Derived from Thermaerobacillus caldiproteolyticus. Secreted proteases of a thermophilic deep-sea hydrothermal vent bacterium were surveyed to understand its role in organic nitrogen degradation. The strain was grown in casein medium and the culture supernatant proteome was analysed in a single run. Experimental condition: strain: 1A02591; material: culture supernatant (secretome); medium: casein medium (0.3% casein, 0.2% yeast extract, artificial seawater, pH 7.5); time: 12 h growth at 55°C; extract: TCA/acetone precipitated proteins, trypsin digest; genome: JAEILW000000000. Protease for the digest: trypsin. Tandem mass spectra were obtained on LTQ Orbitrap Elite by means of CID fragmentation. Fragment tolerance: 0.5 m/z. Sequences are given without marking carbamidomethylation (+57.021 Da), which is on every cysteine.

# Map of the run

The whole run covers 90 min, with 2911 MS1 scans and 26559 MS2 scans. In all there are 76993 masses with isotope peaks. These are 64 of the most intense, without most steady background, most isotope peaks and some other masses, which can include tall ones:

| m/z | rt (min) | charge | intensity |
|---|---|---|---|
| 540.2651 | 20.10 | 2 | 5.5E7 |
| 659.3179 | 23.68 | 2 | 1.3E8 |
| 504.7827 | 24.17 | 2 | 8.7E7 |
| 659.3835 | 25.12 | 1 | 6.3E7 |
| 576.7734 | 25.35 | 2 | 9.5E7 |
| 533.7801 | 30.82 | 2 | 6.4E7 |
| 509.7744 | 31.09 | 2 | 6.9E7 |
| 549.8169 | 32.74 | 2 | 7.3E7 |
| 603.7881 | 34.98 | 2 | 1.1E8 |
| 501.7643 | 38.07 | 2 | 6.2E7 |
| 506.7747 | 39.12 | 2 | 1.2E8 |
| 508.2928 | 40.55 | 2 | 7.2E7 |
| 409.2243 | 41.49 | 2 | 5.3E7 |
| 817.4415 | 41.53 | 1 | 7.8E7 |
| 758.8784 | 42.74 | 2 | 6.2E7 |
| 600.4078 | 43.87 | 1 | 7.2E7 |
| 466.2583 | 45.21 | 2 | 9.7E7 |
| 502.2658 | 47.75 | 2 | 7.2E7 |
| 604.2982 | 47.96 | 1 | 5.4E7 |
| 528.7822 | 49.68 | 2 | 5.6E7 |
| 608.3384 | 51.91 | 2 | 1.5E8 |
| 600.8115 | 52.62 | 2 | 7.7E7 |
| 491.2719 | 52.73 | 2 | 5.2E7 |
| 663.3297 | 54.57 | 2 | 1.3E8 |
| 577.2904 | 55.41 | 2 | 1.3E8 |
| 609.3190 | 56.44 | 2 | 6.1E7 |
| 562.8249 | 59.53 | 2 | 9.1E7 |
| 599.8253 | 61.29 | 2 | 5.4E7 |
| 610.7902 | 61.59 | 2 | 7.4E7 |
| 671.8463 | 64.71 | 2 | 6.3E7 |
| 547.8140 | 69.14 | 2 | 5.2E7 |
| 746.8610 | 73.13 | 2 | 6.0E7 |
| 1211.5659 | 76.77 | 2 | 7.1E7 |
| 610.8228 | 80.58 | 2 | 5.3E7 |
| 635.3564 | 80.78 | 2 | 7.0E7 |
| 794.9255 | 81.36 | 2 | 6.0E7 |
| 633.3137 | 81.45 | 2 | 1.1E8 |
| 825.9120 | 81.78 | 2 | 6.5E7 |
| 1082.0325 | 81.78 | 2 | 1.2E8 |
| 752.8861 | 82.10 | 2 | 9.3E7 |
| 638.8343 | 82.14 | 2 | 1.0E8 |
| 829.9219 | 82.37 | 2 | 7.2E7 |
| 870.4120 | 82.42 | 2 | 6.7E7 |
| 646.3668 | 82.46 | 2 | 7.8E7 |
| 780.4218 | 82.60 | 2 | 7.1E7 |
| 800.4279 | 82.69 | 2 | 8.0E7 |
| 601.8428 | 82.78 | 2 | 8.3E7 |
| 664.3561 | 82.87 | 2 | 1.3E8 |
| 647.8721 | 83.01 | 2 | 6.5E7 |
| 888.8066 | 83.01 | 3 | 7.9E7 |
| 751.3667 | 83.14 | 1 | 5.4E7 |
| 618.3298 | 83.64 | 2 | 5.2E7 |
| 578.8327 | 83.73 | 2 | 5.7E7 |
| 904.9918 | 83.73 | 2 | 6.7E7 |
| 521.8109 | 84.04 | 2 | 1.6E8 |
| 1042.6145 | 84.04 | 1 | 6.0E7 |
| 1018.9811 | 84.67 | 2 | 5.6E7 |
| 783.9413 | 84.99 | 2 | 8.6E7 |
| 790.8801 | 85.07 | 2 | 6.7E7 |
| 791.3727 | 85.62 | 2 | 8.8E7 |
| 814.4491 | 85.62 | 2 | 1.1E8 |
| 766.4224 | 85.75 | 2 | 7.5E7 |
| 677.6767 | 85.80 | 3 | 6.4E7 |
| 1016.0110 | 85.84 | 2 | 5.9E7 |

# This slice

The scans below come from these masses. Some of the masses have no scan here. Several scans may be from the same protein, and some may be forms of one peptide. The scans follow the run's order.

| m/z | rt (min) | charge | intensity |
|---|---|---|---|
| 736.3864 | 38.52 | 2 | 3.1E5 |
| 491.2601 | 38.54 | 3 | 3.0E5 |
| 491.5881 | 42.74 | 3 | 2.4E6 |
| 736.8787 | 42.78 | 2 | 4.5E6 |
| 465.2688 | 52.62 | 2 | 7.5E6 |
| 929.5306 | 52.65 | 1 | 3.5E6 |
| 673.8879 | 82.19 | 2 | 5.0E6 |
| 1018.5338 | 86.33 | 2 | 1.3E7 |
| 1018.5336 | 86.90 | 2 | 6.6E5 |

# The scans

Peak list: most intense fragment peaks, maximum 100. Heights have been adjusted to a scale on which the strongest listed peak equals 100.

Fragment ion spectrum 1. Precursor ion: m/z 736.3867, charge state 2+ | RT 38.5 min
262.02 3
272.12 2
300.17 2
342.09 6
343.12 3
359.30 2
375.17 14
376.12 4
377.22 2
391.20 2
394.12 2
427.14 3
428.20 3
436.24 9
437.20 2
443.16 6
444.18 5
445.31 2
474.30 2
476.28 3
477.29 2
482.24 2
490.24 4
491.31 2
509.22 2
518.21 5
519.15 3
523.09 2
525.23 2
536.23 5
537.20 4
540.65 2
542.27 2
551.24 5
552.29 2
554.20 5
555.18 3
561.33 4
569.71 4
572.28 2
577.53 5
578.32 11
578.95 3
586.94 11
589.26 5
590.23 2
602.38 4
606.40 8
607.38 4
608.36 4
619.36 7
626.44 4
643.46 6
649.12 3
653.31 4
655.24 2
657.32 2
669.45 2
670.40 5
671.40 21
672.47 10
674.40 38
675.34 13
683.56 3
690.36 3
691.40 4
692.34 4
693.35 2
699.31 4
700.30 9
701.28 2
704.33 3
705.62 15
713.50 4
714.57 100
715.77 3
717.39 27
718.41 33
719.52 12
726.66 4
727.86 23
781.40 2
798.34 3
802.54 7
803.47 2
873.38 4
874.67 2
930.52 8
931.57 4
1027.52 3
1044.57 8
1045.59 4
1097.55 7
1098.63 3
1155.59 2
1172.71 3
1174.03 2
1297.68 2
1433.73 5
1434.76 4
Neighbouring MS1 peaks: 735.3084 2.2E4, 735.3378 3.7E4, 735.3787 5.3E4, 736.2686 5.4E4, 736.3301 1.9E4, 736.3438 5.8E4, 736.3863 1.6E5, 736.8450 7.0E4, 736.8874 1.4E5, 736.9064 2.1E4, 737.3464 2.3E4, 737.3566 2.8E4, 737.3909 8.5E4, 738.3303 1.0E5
Interpreted peaks:
m/z 375.17: y3
m/z 490.24: y4
m/z 674.40: y6
m/z 802.54: y7
m/z 930.52: y9
m/z 1044.57: y10
m/z 1172.71: y11
m/z 586.94: y11 2+
m/z 300.17: b2
m/z 542.27: b4
m/z 670.40: b6
m/z 1097.55: b10
m/z 1297.68: b12
m/z 657.32: y6-NH3
m/z 1027.52: y10-NH3
m/z 525.23: b4-NH3
m/z 653.31: b6-NH3
m/z 781.40: b7-NH3
m/z 272.12: a2
m/z 376.12: y3 M+1
m/z 491.31: y4 M+1
m/z 675.34: y6 M+1
m/z 803.47: y7 M+1
m/z 931.57: y9 M+1
m/z 1045.59: y10 M+1
m/z 1098.63: b10 M+1
Putative IDs:
1) WLQNGAKPSDTVR [99%]

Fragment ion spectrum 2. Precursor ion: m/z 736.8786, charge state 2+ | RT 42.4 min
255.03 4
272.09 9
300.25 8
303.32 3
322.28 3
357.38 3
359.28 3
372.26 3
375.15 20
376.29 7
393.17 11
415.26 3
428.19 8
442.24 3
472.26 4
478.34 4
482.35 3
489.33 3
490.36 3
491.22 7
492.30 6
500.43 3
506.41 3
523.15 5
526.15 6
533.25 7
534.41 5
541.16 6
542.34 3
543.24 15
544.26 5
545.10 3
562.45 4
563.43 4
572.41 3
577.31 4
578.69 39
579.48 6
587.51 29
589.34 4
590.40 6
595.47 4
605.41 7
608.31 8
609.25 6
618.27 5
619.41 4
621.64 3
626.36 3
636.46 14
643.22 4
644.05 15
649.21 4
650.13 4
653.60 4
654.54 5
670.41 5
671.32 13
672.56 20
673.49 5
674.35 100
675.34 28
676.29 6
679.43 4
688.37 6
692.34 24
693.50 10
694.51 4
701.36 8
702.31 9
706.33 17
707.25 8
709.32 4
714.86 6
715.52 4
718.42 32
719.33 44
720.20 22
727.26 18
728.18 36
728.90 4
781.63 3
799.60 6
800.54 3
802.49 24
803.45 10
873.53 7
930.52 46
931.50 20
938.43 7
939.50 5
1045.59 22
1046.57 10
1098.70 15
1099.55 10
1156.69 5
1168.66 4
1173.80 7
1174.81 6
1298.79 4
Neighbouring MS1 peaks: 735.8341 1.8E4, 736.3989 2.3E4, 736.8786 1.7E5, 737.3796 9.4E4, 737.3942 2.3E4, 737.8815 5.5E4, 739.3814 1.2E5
Relative to scan 1, the neutral mass is about 0.98 Da heavier. Recurring here: scan 1's b2, y3, y4, y6, y7 and y9.
Interpreted peaks:
m/z 375.15: y3
m/z 490.36: y4
m/z 577.31: y5
m/z 674.35: y6
m/z 802.49: y7
m/z 873.53: y8
m/z 930.52: y9
m/z 1045.59: y10
m/z 587.51: y11 2+
m/z 644.05: y12 2+
m/z 300.25: b2
m/z 428.19: b3
m/z 543.24: b4
m/z 671.32: b6
m/z 1298.79: b12
m/z 472.26: y4-H2O
m/z 526.15: b4-NH3
m/z 272.09: a2
m/z 728.18: parent-H2O 2+
m/z 376.29: y3 M+1
m/z 544.26: b4 M+1
m/z 675.34: y6 M+1
m/z 803.45: y7 M+1
m/z 931.50: y9 M+1
m/z 1046.57: y10 M+1
Putative IDs:
1) WLQN(deam)GAKPSDTVR [99%]

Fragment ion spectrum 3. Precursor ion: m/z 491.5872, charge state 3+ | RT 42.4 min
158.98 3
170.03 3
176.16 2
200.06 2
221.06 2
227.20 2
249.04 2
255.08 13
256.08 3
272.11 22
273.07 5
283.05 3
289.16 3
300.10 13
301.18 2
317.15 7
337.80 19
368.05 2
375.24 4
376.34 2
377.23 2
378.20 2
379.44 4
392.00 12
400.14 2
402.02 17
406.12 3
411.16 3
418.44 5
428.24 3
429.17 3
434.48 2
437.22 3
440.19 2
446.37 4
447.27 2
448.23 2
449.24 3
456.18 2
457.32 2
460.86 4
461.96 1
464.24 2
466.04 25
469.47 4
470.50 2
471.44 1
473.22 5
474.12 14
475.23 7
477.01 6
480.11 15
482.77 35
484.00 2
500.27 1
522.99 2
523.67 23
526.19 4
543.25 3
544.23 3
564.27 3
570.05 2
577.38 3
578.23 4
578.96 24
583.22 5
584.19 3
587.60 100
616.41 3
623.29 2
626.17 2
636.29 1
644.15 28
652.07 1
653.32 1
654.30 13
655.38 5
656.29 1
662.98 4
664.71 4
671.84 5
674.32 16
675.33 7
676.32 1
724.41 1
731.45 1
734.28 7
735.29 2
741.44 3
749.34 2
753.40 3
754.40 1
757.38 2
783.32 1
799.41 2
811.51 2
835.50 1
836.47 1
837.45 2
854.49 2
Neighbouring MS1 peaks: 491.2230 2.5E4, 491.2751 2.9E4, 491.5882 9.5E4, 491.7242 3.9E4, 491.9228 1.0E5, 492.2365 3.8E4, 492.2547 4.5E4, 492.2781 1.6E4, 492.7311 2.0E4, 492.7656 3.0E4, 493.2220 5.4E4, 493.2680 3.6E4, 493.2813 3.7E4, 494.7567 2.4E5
The same neutral mass as scan 2, in a different charge state and at about the same time. The peaks in common include that scan's b2, b3, b4, y3, y5, y6, y11 2+ and y12 2+.
Interpreted peaks:
m/z 375.24: y3
m/z 577.38: y5
m/z 674.32: y6
m/z 337.80: y6 2+
m/z 402.02: y7 2+
m/z 466.04: y9 2+
m/z 523.67: y10 2+
m/z 587.60: y11 2+
m/z 644.15: y12 2+
m/z 300.10: b2
m/z 428.24: b3
m/z 543.25: b4
m/z 799.41: b7
m/z 654.30: b6-NH3
m/z 272.11: a2 or b4 2+
m/z 392.00: y11 3+ or b7-NH3 2+
m/z 655.38: b6-NH3 M+1
m/z 675.33: y6 M+1
Putative IDs:
1) WLQN(deam)GAKPSDTVR [95%]

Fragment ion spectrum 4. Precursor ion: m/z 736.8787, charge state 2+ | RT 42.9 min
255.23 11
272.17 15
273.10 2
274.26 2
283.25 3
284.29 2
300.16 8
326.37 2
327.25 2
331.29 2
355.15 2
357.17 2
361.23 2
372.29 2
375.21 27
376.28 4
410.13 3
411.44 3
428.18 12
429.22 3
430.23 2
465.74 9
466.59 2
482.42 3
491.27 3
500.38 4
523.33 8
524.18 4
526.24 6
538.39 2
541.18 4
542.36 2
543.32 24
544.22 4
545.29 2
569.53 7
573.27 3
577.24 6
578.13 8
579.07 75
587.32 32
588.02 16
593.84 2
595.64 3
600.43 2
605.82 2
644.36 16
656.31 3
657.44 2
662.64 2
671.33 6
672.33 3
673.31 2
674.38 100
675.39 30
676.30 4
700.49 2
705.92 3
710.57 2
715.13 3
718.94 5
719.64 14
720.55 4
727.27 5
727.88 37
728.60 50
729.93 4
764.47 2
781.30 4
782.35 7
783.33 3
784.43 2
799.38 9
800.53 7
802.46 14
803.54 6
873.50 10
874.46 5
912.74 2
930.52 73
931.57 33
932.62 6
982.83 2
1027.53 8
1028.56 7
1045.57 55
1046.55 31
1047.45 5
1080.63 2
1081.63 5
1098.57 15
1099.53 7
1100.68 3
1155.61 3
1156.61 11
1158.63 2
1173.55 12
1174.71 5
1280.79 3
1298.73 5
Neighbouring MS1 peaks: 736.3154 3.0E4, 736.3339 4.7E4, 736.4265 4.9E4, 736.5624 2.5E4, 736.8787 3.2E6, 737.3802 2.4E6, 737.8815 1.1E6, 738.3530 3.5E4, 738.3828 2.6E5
Same precursor as scan 2. The peaks in common include that scan's y3, y5, y6, y7, y8, y9, y10 and y11 2+.
Interpreted peaks:
m/z 274.26: y2
m/z 375.21: y3
m/z 577.24: y5
m/z 674.38: y6
m/z 802.46: y7
m/z 873.50: y8
m/z 930.52: y9
m/z 465.74: y9 2+
m/z 1045.57: y10
m/z 523.33: y10 2+
m/z 1173.55: y11
m/z 587.32: y11 2+
m/z 300.16: b2
m/z 428.18: b3
m/z 543.32: b4
m/z 671.33: b6
m/z 799.38: b7
m/z 1098.57: b10
m/z 1298.73: b12
m/z 656.31: y6-H2O
m/z 1027.53: y10-H2O
m/z 1155.61: y11-H2O
m/z 1156.61: y11-NH3
m/z 526.24: b4-NH3
m/z 782.35: b7-NH3
m/z 1080.63: b10-H2O
m/z 272.17: a2
m/z 727.88: parent-H2O 2+
m/z 376.28: y3 M+1
m/z 429.22: b3 M+1
m/z 544.22: b4 M+1
m/z 672.33: b6 M+1
m/z 675.39: y6 M+1
m/z 783.33: b7-NH3 M+1
m/z 803.54: y7 M+1
m/z 874.46: y8 M+1
m/z 931.57: y9 M+1
m/z 1046.55: y10 M+1
m/z 1099.53: b10 M+1
m/z 1174.71: y11 M+1
Putative IDs:
1) WLQN(deam)GAKPSDTVR [99%]

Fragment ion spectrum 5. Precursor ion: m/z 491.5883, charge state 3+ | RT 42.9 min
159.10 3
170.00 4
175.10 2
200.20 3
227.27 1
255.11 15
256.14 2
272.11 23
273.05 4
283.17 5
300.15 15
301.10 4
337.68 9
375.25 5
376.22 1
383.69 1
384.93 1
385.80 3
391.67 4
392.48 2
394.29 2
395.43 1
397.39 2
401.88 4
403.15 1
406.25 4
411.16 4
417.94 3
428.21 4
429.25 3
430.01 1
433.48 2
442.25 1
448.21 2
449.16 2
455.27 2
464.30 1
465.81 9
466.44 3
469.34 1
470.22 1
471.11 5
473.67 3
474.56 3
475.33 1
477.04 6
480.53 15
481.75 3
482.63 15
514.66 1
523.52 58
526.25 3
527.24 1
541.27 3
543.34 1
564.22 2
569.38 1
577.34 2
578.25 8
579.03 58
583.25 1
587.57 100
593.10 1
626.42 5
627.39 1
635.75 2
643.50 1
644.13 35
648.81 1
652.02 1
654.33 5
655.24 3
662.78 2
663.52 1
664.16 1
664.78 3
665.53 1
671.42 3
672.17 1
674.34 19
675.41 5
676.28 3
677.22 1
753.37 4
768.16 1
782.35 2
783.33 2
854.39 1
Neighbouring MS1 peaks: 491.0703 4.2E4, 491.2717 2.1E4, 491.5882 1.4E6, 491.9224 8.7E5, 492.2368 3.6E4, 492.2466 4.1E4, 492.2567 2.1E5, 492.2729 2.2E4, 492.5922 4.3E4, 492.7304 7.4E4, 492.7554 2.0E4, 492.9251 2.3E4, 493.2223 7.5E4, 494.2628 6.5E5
Same neutral mass as scan 4, at another charge and at about the same time. Shared peaks include scan 4's b3, b6, y3, y5, y6, y9 2+, y10 2+ and y11 2+.
Interpreted peaks:
m/z 375.25: y3
m/z 577.34: y5
m/z 674.34: y6
m/z 337.68: y6 2+
m/z 401.88: y7 2+
m/z 465.81: y9 2+
m/z 523.52: y10 2+
m/z 587.57: y11 2+
m/z 644.13: y12 2+
m/z 300.15: b2
m/z 428.21: b3
m/z 671.42: b6
m/z 411.16: b3-NH3
m/z 526.25: b4-NH3
m/z 272.11: a2 or b4 2+
m/z 376.22: y3 M+1
m/z 527.24: b4-NH3 M+1
m/z 675.41: y6 M+1
Putative IDs:
1) WLQN(deam)GAKPSDTVR [99%]

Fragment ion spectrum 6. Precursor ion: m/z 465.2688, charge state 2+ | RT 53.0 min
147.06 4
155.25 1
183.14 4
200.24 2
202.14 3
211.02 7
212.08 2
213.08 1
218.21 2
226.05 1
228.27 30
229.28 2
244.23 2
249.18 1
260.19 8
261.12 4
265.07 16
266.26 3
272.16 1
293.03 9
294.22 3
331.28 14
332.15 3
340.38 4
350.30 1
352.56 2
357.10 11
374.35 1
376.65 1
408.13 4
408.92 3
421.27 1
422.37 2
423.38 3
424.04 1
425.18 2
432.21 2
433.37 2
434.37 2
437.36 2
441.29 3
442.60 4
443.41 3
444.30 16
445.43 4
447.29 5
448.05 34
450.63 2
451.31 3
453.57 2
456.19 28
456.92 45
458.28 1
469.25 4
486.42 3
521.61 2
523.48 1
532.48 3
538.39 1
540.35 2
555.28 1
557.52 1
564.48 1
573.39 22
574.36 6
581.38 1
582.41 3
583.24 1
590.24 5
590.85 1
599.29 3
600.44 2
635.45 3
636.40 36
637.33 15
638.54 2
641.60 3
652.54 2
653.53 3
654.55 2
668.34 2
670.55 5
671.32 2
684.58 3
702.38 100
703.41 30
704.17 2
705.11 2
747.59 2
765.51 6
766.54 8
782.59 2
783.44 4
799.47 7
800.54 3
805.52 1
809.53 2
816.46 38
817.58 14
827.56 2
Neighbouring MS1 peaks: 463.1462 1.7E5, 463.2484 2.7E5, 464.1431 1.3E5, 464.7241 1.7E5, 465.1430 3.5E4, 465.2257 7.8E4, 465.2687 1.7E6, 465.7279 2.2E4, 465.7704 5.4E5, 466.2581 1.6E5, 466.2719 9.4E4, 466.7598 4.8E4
Interpreted peaks:
m/z 147.06: y1
m/z 260.19: y2
m/z 331.28: y3
m/z 444.30: y4
m/z 573.39: y5
m/z 702.38: y6
m/z 816.46: y7
m/z 228.27: b2
m/z 357.10: b3
m/z 599.29: b5
m/z 783.44: b7
m/z 799.47: y7-NH3
m/z 211.02: b2-NH3
m/z 469.25: b4-NH3
m/z 765.51: b7-H2O
m/z 200.24: a2
m/z 456.19: parent-H2O 2+
m/z 445.43: y4 M+1
m/z 574.36: y5 M+1
m/z 703.41: y6 M+1
m/z 800.54: y7-NH3 M+1
m/z 817.58: y7 M+1
Putative IDs:
1) INEELALK [99%]

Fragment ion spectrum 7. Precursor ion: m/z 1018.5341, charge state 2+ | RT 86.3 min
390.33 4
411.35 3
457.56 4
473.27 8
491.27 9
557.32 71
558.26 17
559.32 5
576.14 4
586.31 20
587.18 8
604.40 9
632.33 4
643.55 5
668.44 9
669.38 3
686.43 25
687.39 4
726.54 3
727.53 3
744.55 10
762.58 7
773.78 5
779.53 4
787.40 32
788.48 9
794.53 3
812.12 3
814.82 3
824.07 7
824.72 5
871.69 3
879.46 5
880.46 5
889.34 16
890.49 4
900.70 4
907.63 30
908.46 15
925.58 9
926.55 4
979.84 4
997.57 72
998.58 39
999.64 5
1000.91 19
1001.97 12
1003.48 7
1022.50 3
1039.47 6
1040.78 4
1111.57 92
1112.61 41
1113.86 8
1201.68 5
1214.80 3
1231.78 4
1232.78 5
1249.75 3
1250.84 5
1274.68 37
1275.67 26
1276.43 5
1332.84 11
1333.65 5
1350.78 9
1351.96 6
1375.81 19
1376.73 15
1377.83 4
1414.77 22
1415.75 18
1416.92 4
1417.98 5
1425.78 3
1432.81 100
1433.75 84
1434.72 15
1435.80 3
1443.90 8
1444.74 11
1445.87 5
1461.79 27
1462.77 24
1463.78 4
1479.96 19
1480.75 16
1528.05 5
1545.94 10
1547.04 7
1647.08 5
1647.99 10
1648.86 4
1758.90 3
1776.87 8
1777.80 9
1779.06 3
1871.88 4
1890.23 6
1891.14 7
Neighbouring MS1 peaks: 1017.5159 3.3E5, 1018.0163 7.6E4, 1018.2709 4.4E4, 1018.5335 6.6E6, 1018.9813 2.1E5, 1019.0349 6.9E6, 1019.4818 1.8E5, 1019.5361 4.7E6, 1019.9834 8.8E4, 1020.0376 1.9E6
Interpreted peaks:
m/z 557.32: y5
m/z 686.43: y6
m/z 787.40: y7
m/z 997.57: y9
m/z 1111.57: y10
m/z 1274.68: y11
m/z 1375.81: y12
m/z 1432.81: y13
m/z 1545.94: y14
m/z 824.07: y15 2+
m/z 390.33: b3
m/z 491.27: b4
m/z 604.40: b5
m/z 925.58: b8
m/z 1039.47: b9
m/z 1249.75: b11
m/z 1350.78: b12
m/z 1776.87: b16
m/z 668.44: y6-H2O
m/z 1414.77: y13-H2O
m/z 473.27: b4-H2O
m/z 586.31: b5-H2O
m/z 744.55: b7-H2O
m/z 1022.50: b9-NH3
m/z 1231.78: b11-H2O
m/z 1232.78: b11-NH3
m/z 1332.84: b12-H2O
m/z 1461.79: b13-H2O
m/z 558.26: y5 M+1
m/z 587.18: b5-H2O M+1
m/z 687.39: y6 M+1
m/z 788.48: y7 M+1
m/z 926.55: b8 M+1
m/z 998.58: y9 M+1
m/z 1112.61: y10 M+1
m/z 1275.67: y11 M+1
m/z 1351.96: b12 M+1
m/z 1376.73: y12 M+1
m/z 1433.75: y13 M+1
m/z 1547.04: y14 M+1
m/z 1777.80: b16 M+1
Putative IDs:
1) FIETIGTYNPLTEPAEIK [99%]

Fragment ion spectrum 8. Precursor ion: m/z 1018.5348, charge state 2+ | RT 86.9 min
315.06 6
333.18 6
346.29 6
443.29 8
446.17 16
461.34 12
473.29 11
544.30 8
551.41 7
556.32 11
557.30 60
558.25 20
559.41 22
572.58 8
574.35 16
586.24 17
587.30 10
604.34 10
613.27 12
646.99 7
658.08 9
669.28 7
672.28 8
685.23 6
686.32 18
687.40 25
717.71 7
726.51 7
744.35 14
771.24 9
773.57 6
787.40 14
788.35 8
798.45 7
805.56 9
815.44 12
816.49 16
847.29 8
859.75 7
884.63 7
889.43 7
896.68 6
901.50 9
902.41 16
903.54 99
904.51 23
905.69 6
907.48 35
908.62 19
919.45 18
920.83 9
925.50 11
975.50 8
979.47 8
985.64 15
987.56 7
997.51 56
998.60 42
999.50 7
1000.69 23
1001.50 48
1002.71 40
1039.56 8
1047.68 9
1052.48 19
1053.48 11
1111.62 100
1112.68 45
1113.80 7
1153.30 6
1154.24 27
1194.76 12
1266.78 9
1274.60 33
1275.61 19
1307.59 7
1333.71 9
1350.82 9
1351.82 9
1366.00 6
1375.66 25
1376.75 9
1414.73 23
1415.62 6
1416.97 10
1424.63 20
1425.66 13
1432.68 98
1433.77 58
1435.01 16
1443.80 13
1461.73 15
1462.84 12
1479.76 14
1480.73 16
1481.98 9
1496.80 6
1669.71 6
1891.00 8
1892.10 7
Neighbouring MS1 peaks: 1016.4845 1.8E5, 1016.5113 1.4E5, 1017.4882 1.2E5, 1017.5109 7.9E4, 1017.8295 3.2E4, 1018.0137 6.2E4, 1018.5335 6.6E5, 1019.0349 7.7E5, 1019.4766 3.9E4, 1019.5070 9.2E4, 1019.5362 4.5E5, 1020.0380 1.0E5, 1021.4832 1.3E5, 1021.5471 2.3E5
The same precursor as scan 7. Recurring here: that scan's y5, y6, y7, y9, y10, y11, y12 and y13.
Interpreted peaks:
m/z 557.30: y5
m/z 686.32: y6
m/z 787.40: y7
m/z 997.51: y9
m/z 1111.62: y10
m/z 556.32: y10 2+
m/z 1274.60: y11
m/z 1375.66: y12
m/z 1432.68: y13
m/z 773.57: y14 2+
m/z 604.34: b5
m/z 925.50: b8
m/z 1039.56: b9
m/z 1479.76: b13
m/z 443.29: y4-NH3
m/z 669.28: y6-NH3
m/z 979.47: y9-H2O
m/z 1414.73: y13-H2O
m/z 473.29: b4-H2O
m/z 586.24: b5-H2O
m/z 744.35: b7-H2O
m/z 907.48: b8-H2O
m/z 1333.71: b12-NH3
m/z 1461.73: b13-H2O
m/z 558.25: y5 M+1
m/z 788.35: y7 M+1
m/z 908.62: b8-H2O M+1
m/z 998.60: y9 M+1
m/z 1112.68: y10 M+1
m/z 1275.61: y11 M+1
m/z 1376.75: y12 M+1
m/z 1433.77: y13 M+1
m/z 1462.84: b13-H2O M+1
m/z 1480.73: b13 M+1
Putative IDs:
1) FIETIGTYNPLTEPAEIK [99%]

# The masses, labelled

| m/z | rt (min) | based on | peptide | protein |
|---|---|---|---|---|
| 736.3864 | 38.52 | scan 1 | WLQNGAKPSDTVR | rpsP |
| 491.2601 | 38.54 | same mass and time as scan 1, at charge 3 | WLQNGAKPSDTVR | rpsP |
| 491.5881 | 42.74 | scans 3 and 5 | WLQN(deam)GAKPSDTVR | rpsP |
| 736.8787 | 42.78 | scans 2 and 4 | WLQN(deam)GAKPSDTVR | rpsP |
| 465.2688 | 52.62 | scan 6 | INEELALK | rpsP |
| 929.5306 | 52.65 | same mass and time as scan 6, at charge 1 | INEELALK | rpsP |
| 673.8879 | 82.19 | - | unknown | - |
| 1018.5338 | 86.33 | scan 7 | FIETIGTYNPLTEPAEIK | rpsP |
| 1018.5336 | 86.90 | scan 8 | FIETIGTYNPLTEPAEIK | rpsP |

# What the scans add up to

- Scans 1, 2, 3, 4, 5, 6, 7 and 8: 3 peptides of Small ribosomal subunit protein bS16 (rpsP, A0A7V9Z4X6, Thermaerobacillus caldiproteolyticus). These scans cover residues 33-71 of its 90 residues.